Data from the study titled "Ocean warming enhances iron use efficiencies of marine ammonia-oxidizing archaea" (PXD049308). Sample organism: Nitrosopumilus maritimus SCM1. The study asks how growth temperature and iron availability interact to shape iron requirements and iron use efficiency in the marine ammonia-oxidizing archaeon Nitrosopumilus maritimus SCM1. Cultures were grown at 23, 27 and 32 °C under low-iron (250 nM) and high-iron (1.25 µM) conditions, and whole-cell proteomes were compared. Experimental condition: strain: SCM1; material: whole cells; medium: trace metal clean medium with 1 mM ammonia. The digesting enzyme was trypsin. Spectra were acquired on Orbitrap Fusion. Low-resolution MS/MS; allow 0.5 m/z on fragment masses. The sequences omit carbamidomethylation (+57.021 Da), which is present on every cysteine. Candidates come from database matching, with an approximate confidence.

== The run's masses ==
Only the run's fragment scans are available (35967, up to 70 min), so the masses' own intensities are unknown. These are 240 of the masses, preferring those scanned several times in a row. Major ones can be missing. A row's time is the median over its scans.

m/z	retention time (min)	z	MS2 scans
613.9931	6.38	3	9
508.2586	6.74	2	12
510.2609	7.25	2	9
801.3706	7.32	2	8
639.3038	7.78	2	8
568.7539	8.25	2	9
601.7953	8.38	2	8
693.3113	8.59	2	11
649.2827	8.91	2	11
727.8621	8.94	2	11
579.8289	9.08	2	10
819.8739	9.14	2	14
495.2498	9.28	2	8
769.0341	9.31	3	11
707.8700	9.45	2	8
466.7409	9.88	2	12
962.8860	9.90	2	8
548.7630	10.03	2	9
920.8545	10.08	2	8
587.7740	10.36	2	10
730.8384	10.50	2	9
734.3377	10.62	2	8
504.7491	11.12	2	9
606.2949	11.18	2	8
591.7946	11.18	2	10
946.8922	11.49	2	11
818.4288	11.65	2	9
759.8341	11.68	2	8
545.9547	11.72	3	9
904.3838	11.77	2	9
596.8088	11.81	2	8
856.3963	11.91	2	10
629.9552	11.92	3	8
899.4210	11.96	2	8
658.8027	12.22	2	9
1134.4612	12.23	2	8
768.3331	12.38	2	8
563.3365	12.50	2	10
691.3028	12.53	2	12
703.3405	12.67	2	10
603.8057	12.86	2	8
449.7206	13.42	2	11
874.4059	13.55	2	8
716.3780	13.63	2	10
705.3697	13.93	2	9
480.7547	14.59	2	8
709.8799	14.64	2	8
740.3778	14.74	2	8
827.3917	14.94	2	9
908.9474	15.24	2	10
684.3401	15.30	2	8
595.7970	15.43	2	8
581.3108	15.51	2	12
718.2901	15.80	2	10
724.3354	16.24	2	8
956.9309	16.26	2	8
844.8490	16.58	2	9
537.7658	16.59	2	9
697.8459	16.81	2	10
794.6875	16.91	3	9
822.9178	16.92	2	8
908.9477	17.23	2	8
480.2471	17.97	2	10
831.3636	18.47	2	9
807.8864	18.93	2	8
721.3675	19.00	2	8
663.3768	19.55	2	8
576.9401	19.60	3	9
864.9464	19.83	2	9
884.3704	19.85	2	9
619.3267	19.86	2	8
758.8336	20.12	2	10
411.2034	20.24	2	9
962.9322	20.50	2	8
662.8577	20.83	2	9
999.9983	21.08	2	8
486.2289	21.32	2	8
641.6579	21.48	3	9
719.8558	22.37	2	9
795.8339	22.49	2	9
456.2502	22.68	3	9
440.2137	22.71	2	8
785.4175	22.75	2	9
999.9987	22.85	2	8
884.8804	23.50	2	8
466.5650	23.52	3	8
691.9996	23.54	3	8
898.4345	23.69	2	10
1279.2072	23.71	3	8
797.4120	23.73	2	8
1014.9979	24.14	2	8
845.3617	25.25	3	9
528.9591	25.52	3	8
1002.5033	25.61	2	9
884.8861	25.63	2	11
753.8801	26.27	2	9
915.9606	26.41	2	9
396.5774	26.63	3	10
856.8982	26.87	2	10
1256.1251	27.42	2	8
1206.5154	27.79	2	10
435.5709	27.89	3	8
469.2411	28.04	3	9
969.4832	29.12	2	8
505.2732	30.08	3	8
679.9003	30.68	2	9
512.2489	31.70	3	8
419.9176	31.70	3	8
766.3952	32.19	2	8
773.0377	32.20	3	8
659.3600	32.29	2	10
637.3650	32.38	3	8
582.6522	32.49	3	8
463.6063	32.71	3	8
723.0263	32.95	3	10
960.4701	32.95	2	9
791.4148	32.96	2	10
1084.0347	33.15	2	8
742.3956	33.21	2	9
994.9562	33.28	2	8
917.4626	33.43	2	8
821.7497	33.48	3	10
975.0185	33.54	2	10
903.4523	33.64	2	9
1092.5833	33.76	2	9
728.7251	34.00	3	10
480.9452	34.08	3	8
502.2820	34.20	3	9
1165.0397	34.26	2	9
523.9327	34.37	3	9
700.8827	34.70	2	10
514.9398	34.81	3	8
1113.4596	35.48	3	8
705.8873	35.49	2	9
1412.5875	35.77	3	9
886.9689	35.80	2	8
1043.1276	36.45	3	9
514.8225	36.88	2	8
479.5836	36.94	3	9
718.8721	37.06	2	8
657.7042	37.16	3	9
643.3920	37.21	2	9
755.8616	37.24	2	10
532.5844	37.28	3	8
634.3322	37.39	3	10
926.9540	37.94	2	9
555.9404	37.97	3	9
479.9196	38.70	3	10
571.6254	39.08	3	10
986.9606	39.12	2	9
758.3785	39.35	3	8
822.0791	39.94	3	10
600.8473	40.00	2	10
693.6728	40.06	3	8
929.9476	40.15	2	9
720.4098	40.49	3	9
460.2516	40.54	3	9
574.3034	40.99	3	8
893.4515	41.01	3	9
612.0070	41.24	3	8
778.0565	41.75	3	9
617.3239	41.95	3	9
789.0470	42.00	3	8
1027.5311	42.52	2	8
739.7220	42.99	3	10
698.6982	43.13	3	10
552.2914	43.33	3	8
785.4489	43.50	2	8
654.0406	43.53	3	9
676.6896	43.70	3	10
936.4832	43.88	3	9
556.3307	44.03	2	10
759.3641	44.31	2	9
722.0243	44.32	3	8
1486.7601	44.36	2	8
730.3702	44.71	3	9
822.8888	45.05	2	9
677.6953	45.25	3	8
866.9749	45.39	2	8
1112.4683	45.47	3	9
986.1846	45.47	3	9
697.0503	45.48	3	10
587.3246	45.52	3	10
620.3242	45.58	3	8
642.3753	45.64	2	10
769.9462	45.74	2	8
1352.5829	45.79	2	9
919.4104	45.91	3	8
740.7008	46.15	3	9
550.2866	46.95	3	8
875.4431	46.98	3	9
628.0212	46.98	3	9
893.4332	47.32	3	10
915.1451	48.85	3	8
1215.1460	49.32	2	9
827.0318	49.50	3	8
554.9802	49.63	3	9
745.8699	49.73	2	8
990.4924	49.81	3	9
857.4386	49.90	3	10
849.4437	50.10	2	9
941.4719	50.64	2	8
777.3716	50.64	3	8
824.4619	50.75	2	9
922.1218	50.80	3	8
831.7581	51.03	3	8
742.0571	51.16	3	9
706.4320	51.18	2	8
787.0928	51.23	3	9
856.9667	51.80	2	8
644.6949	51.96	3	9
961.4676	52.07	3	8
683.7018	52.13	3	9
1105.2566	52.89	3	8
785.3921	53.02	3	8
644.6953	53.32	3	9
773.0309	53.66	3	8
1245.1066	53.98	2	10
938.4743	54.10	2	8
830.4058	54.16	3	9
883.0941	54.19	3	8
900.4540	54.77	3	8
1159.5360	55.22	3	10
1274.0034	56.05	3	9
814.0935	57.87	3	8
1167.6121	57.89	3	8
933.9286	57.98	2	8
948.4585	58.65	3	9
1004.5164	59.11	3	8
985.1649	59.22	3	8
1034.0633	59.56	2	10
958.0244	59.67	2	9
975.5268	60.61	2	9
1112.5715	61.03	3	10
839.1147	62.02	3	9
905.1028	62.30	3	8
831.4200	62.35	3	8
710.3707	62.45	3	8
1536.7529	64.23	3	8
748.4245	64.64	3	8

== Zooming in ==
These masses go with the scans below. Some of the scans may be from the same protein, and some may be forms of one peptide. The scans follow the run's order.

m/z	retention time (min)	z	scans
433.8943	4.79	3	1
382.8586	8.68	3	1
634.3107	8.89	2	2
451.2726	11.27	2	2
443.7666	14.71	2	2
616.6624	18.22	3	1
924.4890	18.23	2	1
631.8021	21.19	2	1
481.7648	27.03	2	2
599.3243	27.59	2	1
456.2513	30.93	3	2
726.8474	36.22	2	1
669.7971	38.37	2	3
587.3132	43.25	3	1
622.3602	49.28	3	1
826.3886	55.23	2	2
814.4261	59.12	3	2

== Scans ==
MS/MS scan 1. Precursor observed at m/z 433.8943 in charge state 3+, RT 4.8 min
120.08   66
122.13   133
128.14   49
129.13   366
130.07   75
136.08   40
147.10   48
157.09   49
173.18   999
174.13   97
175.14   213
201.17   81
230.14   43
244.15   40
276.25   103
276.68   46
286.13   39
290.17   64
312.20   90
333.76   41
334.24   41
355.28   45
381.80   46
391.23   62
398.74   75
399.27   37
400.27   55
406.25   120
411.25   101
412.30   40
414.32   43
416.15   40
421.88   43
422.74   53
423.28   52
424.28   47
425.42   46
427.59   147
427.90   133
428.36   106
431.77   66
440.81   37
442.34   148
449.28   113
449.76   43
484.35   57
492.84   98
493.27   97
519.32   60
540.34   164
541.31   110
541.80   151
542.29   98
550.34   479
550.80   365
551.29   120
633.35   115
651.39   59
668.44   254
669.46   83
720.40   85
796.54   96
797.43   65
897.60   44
Peak identities: 173.18 a2; 175.14 y1; 201.17 b2; 312.20 y2; 398.74 y6++; 411.25 y3; 427.90 precursor-H2O+++; 449.28 y7++; 492.84 y8++; 540.34 y4; 550.34 y9++; 651.39 y5-NH3; 668.44 y5; 669.46 y5 isotope; 796.54 y6; 897.60 y7
Possible peptides:
  SIDSTKQEVHR (confidence 0.99)
Protein: Transcriptional regulator protein-like protein (Nmar_1014, A9A3H8)

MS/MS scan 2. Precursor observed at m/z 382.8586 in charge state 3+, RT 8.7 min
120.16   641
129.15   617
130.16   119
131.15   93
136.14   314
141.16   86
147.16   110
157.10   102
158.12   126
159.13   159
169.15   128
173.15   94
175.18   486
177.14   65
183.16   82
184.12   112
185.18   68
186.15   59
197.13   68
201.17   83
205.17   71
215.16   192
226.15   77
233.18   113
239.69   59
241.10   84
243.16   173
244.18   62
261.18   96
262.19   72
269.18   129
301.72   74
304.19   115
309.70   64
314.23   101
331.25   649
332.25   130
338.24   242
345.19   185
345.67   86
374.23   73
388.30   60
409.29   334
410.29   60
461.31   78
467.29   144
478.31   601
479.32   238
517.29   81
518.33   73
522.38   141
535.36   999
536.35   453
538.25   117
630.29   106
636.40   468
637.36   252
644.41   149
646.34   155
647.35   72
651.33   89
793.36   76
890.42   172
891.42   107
Peak identities: 129.15 b2; 136.14 Y immonium; 158.12 y1-NH3; 175.18 y1; 338.24 y2; 388.30 y5-H2O++; 467.29 y3; 517.29 b5; 538.25 y8++; 630.29 y4; 793.36 y5; 890.42 y6; 891.42 y6 isotope
Possible peptides:
  AGKPYYEYR (confidence 0.99)
Protein: Methylphosphonate synthase (mpnS, A9A1T2)

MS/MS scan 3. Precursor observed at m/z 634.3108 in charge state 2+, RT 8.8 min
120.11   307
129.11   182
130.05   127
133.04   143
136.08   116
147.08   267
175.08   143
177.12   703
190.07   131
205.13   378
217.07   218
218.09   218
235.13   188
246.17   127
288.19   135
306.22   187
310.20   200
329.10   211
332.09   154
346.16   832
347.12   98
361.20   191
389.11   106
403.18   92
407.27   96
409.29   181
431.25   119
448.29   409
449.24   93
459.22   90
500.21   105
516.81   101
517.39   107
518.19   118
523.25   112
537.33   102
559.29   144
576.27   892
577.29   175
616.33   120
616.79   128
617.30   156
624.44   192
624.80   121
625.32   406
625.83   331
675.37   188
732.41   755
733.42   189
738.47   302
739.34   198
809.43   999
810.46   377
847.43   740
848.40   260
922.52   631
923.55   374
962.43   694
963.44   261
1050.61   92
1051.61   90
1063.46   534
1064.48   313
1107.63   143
Peak identities: 129.11 y1-H2O; 133.04 a1; 136.08 Y immonium; 147.08 y1; 190.07 a2; 218.09 b2; 246.17 y2; 329.10 b3-NH3; 346.16 b3; 409.29 y3; 431.25 a4; 459.22 b4; 537.33 y4; 616.33 a6; 624.44 y5; 625.32 precursor-H2O++; 738.47 y6; 809.43 y7; 810.46 y7 isotope; 922.52 y8; 923.55 y8 isotope; 1050.61 y9; 1107.63 y10
Possible peptides:
  CGQLANSQYVK (confidence 0.99)
Protein: Transcriptional regulator protein-like protein (Nmar_1014, A9A3H8)

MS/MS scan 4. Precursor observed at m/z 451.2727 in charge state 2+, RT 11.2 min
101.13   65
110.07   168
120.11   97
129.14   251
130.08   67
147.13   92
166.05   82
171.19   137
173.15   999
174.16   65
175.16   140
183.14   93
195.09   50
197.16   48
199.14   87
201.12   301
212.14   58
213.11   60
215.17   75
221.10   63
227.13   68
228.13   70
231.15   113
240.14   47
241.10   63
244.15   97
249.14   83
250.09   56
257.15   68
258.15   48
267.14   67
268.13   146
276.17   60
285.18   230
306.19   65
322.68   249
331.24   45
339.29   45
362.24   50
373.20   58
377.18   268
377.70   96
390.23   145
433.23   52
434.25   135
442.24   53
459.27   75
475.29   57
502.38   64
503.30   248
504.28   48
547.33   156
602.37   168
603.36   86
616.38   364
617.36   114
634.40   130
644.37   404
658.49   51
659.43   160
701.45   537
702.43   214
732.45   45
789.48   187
Peak identities: 129.14 y1-H2O; 147.13 y1; 173.15 a2; 183.14 b2-H2O; 201.12 b2; 276.17 y2; 373.20 y3-NH3; 390.23 y3; 442.24 precursor-H2O++; 503.30 y4; 504.28 y4 isotope; 602.37 y5; 603.36 y5 isotope; 701.45 y6; 702.43 y6 isotope
Possible peptides:
  TVVVLNEK (confidence 0.99)
Protein: Transcriptional regulator protein-like protein (Nmar_1014, A9A3H8)

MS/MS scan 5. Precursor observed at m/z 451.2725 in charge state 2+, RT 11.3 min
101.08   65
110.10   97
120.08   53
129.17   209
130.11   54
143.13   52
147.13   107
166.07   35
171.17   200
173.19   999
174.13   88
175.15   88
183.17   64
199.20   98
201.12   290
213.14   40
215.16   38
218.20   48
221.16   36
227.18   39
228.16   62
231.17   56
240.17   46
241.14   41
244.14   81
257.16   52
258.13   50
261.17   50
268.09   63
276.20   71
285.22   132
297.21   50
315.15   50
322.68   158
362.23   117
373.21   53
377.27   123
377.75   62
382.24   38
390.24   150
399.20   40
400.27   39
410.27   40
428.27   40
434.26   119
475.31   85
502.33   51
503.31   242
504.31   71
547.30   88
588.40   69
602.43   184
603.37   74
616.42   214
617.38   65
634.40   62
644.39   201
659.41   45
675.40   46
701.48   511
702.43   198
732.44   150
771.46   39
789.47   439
Same precursor as scan 4 and at about the same time. The peaks in common include scan 4's b2, y1, y2, y3, y4, y5 and y6.
Peak identities: 129.17 y1-H2O; 147.13 y1; 173.19 a2; 183.17 b2-H2O; 201.12 b2; 276.20 y2; 373.21 y3-NH3; 390.24 y3; 399.20 b4; 503.31 y4; 504.31 y4 isotope; 602.43 y5; 603.37 y5 isotope; 701.48 y6; 702.43 y6 isotope
Possible peptides:
  TVVVLNEK (confidence 0.99)
Protein: Transcriptional regulator protein-like protein (Nmar_1014, A9A3H8)

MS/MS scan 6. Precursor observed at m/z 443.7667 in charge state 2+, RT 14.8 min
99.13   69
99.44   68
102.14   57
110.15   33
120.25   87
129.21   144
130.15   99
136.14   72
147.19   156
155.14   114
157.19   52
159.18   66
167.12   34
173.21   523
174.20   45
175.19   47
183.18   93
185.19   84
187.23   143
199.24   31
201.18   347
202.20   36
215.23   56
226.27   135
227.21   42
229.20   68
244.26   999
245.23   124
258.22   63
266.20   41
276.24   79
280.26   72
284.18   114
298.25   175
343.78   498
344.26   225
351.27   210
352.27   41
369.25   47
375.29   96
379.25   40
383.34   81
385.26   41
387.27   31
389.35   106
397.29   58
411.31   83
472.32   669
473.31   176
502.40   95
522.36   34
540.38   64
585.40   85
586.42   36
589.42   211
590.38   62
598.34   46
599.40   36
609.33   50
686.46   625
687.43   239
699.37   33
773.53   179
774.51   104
Peak identities: 129.21 y1-H2O; 147.19 y1; 173.21 a2; 183.18 b2-H2O; 201.18 b2; 258.22 y2-H2O; 276.24 y2; 280.26 b3-H2O; 298.25 b3; 343.78 y6++; 385.26 b4; 387.27 y7++; 389.35 y3; 502.40 y4; 589.42 y5; 590.38 y5 isotope; 686.46 y6; 687.43 y6 isotope; 773.53 y7; 774.51 y7 isotope
Possible peptides:
  ISPSLIEK (confidence 0.99)
Protein: Methylphosphonate synthase (mpnS, A9A1T2)

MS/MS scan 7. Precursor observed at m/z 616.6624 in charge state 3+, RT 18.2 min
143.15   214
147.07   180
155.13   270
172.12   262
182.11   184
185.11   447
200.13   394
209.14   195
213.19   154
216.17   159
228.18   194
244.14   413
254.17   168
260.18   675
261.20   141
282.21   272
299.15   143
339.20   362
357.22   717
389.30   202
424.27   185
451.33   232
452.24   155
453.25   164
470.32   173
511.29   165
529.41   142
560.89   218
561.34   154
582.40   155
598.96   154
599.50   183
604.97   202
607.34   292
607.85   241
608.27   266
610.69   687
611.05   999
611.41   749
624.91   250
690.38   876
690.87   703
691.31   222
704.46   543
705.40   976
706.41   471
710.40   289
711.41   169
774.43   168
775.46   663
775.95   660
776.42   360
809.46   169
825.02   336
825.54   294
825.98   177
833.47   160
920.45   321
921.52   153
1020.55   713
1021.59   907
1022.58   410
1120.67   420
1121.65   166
Peak identities: 147.07 y1; 172.12 a2; 182.11 b2-H2O; 200.13 b2; 244.14 y2; 282.21 b3-NH3; 299.15 b3; 339.20 b4-NH3; 451.33 b5-H2O; 511.29 y9++; 560.89 y10++; 582.40 b6-H2O; 611.05 precursor-H2O+++; 624.91 y11++; 690.38 y12++; 705.40 y6; 706.41 y6 isotope; 710.40 b7-H2O; 775.46 y14++; 809.46 b8-H2O; 825.02 y15++; 833.47 y7; 920.45 y8; 921.52 y8 isotope; 1021.59 y9; 1022.58 y9 isotope; 1120.67 y10; 1121.65 y10 isotope
Possible peptides:
  QAVGIMQVTSKPYSNPK (confidence 0.99)
Protein: EVE domain-containing protein (Nmar_1486, A9A4S8)

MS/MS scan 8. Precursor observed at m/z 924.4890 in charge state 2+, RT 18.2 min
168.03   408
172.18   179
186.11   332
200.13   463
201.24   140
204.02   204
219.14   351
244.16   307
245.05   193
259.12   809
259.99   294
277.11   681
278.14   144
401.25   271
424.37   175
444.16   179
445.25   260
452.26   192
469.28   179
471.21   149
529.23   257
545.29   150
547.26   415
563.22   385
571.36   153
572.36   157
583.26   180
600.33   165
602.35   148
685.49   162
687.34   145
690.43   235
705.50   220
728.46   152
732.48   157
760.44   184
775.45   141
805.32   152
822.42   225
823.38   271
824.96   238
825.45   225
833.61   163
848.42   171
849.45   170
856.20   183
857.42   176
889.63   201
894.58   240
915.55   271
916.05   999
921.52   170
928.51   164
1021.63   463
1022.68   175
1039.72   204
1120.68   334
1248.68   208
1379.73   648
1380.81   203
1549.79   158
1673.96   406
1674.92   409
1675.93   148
The same neutral mass as scan 7, in a different charge state and at about the same time. Recurring here: scan 7's y2, y6, y7, y9, y10, y12++, y14++ and y15++.
Peak identities: 172.18 a2; 200.13 b2; 244.16 y2; 445.25 y4; 452.26 b5-NH3; 469.28 b5; 572.36 a6; 583.26 b6-NH3; 600.33 b6; 687.34 y6-H2O; 690.43 y12++; 705.50 y6; 728.46 b7; 775.45 y14++; 824.96 y15++; 833.61 y7; 915.55 precursor-H2O++; 928.51 b9; 1021.63 y9; 1022.68 y9 isotope; 1120.68 y10; 1248.68 y11; 1379.73 y12; 1380.81 y12 isotope; 1549.79 y14
Possible peptides:
  QAVGIMQVTSKPYSNPK (confidence 0.99)
Protein: EVE domain-containing protein (Nmar_1486, A9A4S8)

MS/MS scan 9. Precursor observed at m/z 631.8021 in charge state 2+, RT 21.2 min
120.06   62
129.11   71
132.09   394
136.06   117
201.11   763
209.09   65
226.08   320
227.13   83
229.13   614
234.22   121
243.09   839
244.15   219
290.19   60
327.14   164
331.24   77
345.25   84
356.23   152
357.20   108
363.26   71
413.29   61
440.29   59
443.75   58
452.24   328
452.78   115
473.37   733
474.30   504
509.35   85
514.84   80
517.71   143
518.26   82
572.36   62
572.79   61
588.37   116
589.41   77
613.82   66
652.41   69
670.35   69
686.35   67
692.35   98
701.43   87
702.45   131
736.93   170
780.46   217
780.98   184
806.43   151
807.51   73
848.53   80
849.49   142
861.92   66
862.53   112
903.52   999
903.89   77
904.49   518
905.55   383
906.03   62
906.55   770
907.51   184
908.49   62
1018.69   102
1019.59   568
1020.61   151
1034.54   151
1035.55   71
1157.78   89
Peak identities: 129.11 y1-H2O; 201.11 a2; 229.13 b2; 234.22 y2; 345.25 y3-H2O; 363.26 y3; 452.24 y8++; 517.71 y9++; 686.35 b6; 692.35 y6; 806.43 y7; 807.51 y7 isotope; 903.52 y8; 1034.54 y9; 1035.55 y9 isotope
Possible peptides:
  DLMPNDLTESK (confidence 0.99)
Protein: Methylphosphonate synthase (mpnS, A9A1T2)

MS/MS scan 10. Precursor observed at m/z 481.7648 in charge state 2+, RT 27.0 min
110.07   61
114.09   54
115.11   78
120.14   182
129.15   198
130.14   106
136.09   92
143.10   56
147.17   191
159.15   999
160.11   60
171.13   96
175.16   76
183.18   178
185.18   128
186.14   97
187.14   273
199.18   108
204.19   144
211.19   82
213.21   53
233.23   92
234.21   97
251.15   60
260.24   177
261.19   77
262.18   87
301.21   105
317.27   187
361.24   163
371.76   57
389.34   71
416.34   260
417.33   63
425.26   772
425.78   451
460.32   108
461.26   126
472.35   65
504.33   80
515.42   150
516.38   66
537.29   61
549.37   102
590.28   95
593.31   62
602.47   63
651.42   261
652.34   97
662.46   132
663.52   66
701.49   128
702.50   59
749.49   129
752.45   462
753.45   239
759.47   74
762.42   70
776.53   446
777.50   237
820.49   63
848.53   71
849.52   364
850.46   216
Peak identities: 120.14 F immonium; 129.15 y1-H2O; 147.17 y1; 183.18 a2; 211.19 b2; 260.24 y2; 389.34 y3; 425.26 y7++; 504.33 y4; 651.42 y5; 652.34 y5 isotope; 752.45 y6; 753.45 y6 isotope; 849.52 y7; 850.46 y7 isotope
Possible peptides:
  LPTFDELK (confidence 0.99)
Protein: Methylphosphonate synthase (mpnS, A9A1T2)

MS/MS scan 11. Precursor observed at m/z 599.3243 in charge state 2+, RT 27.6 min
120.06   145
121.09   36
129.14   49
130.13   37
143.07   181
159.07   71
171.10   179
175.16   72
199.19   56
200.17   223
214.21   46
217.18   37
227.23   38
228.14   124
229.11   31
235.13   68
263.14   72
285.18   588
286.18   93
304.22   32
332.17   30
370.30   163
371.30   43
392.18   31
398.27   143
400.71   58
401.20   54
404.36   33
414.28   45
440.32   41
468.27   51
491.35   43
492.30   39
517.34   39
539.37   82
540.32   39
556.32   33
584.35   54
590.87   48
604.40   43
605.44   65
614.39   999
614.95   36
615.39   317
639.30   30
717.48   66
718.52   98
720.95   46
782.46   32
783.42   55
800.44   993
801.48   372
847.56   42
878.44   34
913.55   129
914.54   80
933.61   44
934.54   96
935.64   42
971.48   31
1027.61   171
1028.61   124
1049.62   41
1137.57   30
Peak identities: 143.07 a2; 159.07 W immonium; 171.10 b2; 175.16 y1; 285.18 b3; 304.22 y2; 370.30 a4; 398.27 b4; 400.71 y6++; 517.34 y4; 556.32 a5; 584.35 b5; 614.39 y5; 782.46 y6-H2O; 783.42 y6-NH3; 800.44 y6; 801.48 y6 isotope; 913.55 y7; 914.54 y7 isotope; 1027.61 y8; 1028.61 y8 isotope
Possible peptides:
  AVNIWPVNER (confidence 0.99)
Protein: Methylphosphonate synthase (mpnS, A9A1T2)

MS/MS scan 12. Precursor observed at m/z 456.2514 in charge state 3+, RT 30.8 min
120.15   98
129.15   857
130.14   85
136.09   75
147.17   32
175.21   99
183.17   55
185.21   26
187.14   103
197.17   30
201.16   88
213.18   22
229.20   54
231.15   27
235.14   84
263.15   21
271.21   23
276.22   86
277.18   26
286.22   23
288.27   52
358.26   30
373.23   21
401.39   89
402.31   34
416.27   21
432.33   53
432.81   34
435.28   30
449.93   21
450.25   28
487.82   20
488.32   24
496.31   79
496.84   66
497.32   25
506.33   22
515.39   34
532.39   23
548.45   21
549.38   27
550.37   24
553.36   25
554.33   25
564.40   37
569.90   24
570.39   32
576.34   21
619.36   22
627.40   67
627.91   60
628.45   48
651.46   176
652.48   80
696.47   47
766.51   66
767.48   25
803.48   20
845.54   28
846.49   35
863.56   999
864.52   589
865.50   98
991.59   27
Peak identities: 120.15 F immonium; 136.09 Y immonium; 175.21 y1; 201.16 a2; 229.20 b2; 271.21 y2-NH3; 288.27 y2; 358.26 b3-H2O; 401.39 y3; 432.33 y7++; 496.31 y8++; 564.40 y4; 569.90 y9++; 627.40 y10++; 651.46 y5; 652.48 y5 isotope; 766.51 y6; 767.48 y6 isotope; 803.48 b7; 845.54 y7-H2O; 863.56 y7; 864.52 y7 isotope; 991.59 y8
Possible peptides:
  IDFKPDSYLIR (confidence 0.99)
Protein: Methylphosphonate synthase (mpnS, A9A1T2)

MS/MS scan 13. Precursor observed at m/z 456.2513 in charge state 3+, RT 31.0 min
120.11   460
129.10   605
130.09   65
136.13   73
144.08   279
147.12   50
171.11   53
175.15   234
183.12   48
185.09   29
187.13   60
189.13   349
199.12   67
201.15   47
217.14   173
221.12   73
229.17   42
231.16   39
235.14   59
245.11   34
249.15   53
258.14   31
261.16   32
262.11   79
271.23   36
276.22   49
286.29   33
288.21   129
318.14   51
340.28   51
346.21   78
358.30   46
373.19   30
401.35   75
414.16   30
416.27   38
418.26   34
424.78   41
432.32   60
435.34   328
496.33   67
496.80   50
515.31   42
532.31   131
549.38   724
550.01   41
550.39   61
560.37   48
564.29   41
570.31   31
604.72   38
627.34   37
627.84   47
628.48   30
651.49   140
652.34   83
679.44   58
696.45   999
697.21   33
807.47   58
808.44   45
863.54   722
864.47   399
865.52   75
The same precursor as scan 12 and at about the same time. Recurring here: scan 12's y1, y2, y3, y5, y7, y7++, y8++ and y10++.
Peak identities: 120.11 F immonium; 136.13 Y immonium; 175.15 y1; 229.17 b2; 271.23 y2-NH3; 288.21 y2; 401.35 y3; 432.32 y7++; 496.33 y8++; 627.34 y10++; 651.49 y5; 863.54 y7; 864.47 y7 isotope
Possible peptides:
  IDFKPDSYLIR (confidence 0.99)
Protein: Methylphosphonate synthase (mpnS, A9A1T2)

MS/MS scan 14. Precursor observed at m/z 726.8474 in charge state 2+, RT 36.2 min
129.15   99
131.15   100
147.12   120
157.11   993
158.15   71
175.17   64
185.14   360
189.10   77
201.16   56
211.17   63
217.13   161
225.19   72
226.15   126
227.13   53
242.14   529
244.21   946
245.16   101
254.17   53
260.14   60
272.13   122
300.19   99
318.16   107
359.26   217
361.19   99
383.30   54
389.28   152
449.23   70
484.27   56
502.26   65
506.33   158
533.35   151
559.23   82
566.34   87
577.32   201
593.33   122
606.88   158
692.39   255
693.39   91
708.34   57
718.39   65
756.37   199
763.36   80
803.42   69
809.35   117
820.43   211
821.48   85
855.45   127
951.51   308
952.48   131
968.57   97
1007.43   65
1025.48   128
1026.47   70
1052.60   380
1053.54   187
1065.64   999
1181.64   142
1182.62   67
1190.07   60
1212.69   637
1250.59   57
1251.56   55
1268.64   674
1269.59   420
Peak identities: 129.15 y1-H2O; 147.12 y1; 157.11 a2; 185.14 b2; 226.15 y2-H2O; 244.21 y2 or a3; 254.17 b3-H2O; 272.13 b3; 359.26 y3; 383.30 b4-H2O; 484.27 b5-H2O; 502.26 b5; 506.33 y4; 692.39 y5; 693.39 y5 isotope; 803.42 y6-NH3; 820.43 y6; 821.48 y6 isotope; 951.51 y7; 952.48 y7 isotope; 1052.60 y8; 1053.54 y8 isotope; 1181.64 y9; 1182.62 y9 isotope; 1250.59 y10-H2O; 1268.64 y10; 1269.59 y10 isotope
Possible peptides:
  AISETMQWFDPK (confidence 0.99)
Protein: Methylphosphonate synthase (mpnS, A9A1T2)

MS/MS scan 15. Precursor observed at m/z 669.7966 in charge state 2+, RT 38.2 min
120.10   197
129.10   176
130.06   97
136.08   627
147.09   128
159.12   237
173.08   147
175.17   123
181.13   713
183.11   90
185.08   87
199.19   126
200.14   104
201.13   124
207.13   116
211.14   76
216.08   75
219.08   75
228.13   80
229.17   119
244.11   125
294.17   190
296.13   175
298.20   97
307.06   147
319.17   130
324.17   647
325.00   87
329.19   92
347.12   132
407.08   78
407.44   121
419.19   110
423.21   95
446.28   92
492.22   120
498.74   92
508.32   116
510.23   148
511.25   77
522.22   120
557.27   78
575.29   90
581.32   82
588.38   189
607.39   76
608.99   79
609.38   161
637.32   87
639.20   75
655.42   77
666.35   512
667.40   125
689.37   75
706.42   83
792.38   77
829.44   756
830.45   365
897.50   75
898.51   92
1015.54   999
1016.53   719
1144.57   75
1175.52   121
Peak identities: 120.10 F immonium; 129.10 y1-H2O; 147.09 y1; 159.12 W immonium; 294.17 y2; 296.13 a2; 324.17 b2; 407.44 y3; 492.22 b3-H2O; 508.32 y8++; 510.23 b3; 522.22 y4; 588.38 y9++; 609.38 y5; 655.42 b4-H2O; 666.35 y6; 667.40 y6 isotope; 829.44 y7; 830.45 y7 isotope; 1015.54 y8; 1016.53 y8 isotope; 1175.52 y9
Possible peptides:
  YCWYGSDIFK (confidence 0.99)
Protein: Transcriptional regulator protein-like protein (Nmar_1014, A9A3H8)

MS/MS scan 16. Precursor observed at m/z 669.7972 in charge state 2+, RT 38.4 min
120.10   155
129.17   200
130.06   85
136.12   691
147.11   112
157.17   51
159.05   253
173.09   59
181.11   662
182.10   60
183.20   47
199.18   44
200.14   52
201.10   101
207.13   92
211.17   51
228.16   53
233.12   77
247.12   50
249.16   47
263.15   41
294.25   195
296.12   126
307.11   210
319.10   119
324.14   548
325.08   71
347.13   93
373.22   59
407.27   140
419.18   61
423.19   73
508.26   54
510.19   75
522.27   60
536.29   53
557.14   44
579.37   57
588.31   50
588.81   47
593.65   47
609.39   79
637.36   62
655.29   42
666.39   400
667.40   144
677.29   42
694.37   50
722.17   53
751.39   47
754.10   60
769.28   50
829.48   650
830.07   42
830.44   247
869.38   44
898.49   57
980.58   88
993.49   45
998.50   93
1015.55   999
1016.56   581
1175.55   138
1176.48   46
Same precursor as scan 15 and at about the same time. Shared peaks include that scan's y4, y5, y6, y7, y8, y8++, y9 and y9++.
Peak identities: 120.10 F immonium; 129.17 y1-H2O; 147.11 y1; 159.05 W immonium; 294.25 y2; 296.12 a2; 307.11 b2-NH3; 324.14 b2; 407.27 y3; 508.26 y8++; 510.19 b3; 522.27 y4; 588.31 y9++; 609.39 y5; 655.29 b4-H2O; 666.39 y6; 667.40 y6 isotope; 829.48 y7; 998.50 y8-NH3; 1015.55 y8; 1016.56 y8 isotope; 1175.55 y9; 1176.48 y9 isotope
Possible peptides:
  YCWYGSDIFK (confidence 0.99)
Protein: Transcriptional regulator protein-like protein (Nmar_1014, A9A3H8)

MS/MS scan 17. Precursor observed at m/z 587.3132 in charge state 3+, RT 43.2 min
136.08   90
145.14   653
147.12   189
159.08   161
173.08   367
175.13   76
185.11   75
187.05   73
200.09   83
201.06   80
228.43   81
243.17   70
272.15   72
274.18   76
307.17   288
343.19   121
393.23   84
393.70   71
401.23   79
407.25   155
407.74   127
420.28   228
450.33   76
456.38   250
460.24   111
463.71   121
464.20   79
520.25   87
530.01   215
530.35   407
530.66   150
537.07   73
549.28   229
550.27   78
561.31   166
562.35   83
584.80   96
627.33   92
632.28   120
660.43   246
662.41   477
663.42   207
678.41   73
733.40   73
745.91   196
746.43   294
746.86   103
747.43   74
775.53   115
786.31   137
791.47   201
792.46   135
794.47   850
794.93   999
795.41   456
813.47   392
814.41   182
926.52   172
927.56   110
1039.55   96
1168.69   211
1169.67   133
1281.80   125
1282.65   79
Peak identities: 145.14 a2; 147.12 y1; 159.08 W immonium; 173.08 b2; 307.17 y2; 420.28 y3; 530.35 y12+++; 549.28 y4; 550.27 y4 isotope; 662.41 y5; 663.42 y5 isotope; 745.91 y11++; 775.53 y6; 794.47 y12++
Possible peptides:
  TAPFRPEWILELCK (confidence 0.99)
Protein: Methylphosphonate synthase (mpnS, A9A1T2)

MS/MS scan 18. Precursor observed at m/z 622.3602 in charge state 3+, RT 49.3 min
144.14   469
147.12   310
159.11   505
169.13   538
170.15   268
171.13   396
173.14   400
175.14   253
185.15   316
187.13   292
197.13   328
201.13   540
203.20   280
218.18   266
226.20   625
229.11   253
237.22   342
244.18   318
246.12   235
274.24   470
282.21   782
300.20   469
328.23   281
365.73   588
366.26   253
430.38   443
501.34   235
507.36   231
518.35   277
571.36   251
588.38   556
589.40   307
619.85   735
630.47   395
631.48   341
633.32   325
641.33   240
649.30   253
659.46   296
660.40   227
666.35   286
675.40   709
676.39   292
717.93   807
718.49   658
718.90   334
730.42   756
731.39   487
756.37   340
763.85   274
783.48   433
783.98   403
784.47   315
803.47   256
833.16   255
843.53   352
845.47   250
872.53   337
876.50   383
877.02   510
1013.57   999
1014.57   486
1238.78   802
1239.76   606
Peak identities: 147.12 y1; 159.11 W immonium; 173.14 a2; 187.13 y3++; 201.13 b2; 300.20 b3; 507.36 y8++; 571.36 y9++; 619.85 y10++; 717.93 y12++; 783.48 y13++; 803.47 y6; 833.16 y14++; 876.50 y15++; 1013.57 y8; 1014.57 y8 isotope; 1238.78 y10; 1239.76 y10 isotope
Possible peptides:
  LSVMPVPKPIWDEILK (confidence 0.99)
Protein: EVE domain-containing protein (Nmar_1486, A9A4S8)

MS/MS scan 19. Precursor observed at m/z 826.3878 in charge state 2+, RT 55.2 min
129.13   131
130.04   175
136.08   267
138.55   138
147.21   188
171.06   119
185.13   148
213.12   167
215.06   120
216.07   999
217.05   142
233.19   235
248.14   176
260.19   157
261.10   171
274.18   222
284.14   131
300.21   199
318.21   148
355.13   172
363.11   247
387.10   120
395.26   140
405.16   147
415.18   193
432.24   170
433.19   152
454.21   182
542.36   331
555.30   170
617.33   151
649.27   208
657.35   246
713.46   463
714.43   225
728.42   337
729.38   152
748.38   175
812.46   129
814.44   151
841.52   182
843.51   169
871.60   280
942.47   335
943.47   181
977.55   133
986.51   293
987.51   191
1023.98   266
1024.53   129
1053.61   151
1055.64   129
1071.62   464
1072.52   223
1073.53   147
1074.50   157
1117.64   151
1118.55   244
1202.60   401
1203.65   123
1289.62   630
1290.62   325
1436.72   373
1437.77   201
Peak identities: 129.13 y1-H2O; 147.21 y1; 216.07 b2; 248.14 y2; 363.11 b3; 395.26 y3; 432.24 b4-H2O; 542.36 y4; 657.35 y5; 728.42 y6; 729.38 y6 isotope; 841.52 y7; 942.47 y8; 943.47 y8 isotope; 977.55 b9-H2O; 1071.62 y9; 1072.52 y9 isotope; 1202.60 y10; 1203.65 y10 isotope; 1289.62 y11; 1290.62 y11 isotope; 1436.72 y12; 1437.77 y12 isotope
Possible peptides:
  TNFSMETLADFFTK (confidence 0.99)
Protein: Methylphosphonate synthase (mpnS, A9A1T2)

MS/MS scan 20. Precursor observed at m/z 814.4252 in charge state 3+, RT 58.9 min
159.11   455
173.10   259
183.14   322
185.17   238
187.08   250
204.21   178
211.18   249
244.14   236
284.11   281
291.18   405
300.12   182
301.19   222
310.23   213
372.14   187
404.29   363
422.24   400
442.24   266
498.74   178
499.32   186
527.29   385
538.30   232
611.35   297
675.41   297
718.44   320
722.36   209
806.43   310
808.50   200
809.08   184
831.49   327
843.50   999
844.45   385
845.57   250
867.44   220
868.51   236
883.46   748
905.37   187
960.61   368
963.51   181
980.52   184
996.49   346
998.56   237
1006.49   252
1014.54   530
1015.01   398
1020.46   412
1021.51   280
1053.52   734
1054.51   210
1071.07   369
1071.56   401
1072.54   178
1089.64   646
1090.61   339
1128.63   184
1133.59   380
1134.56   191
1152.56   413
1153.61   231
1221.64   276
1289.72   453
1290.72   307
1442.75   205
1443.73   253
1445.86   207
Peak identities: 187.08 y2-NH3; 204.21 y2; 291.18 y3; 404.29 y4; 442.24 b8++; 498.74 b9++; 499.32 y5-H2O; 527.29 b10++; 611.35 b12-H2O++; 718.44 y7; 808.50 precursor-H2O+++; 831.49 y8; 883.46 b8; 960.61 y9; 996.49 b9; 1053.52 b10; 1054.51 b10 isotope; 1089.64 y10; 1090.61 y10 isotope; 1152.56 b11; 1153.61 b11 isotope; 1221.64 b12-H2O; 1289.72 y12; 1290.72 y12 isotope; 1445.86 y14
Possible peptides:
  RPEDAANELGVSIEEINSIISGK (confidence 0.99)
Protein: Methylphosphonate synthase (mpnS, A9A1T2)

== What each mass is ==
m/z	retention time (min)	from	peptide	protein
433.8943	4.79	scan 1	SIDSTKQEVHR	Transcriptional regulator protein-like protein (A9A3H8)
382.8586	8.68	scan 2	AGKPYYEYR	mpnS
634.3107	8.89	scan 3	CGQLANSQYVK	Transcriptional regulator protein-like protein (A9A3H8)
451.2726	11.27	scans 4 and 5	TVVVLNEK	Transcriptional regulator protein-like protein (A9A3H8)
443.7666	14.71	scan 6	ISPSLIEK	mpnS
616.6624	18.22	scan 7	QAVGIMQVTSKPYSNPK	EVE domain-containing protein (A9A4S8)
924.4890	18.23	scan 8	QAVGIMQVTSKPYSNPK	EVE domain-containing protein (A9A4S8)
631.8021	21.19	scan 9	DLMPNDLTESK	mpnS
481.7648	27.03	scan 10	LPTFDELK	mpnS
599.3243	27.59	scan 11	AVNIWPVNER	mpnS
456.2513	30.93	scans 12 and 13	IDFKPDSYLIR	mpnS
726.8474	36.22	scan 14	AISETMQWFDPK	mpnS
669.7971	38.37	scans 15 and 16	YCWYGSDIFK	Transcriptional regulator protein-like protein (A9A3H8)
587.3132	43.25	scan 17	TAPFRPEWILELCK	mpnS
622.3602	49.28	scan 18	LSVMPVPKPIWDEILK	EVE domain-containing protein (A9A4S8)
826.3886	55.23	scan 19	TNFSMETLADFFTK	mpnS
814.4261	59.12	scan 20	RPEDAANELGVSIEEINSIISGK	mpnS

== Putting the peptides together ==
- Scans 1, 3, 4, 5, 15 and 16: 4 peptides of Transcriptional regulator protein-like protein (Nmar_1014, A9A3H8). These scans cover residues 40-50, 111-121, 208-215 and 251-260 of its 266 residues.
- Scans 2, 6, 9, 10, 11, 12, 13, 14, 17, 19 and 20: 10 peptides of Methylphosphonate synthase (mpnS, A9A1T2). These scans cover residues 5-15, 30-52, 55-72, 103-111, 118-131, 265-278, 281-288, 300-310 and 442-453 of its 457 residues.
- Scans 7, 8 and 18: 2 peptides of EVE domain-containing protein (Nmar_1486, A9A4S8). These scans cover residues 61-77 and 120-135 of its 139 residues.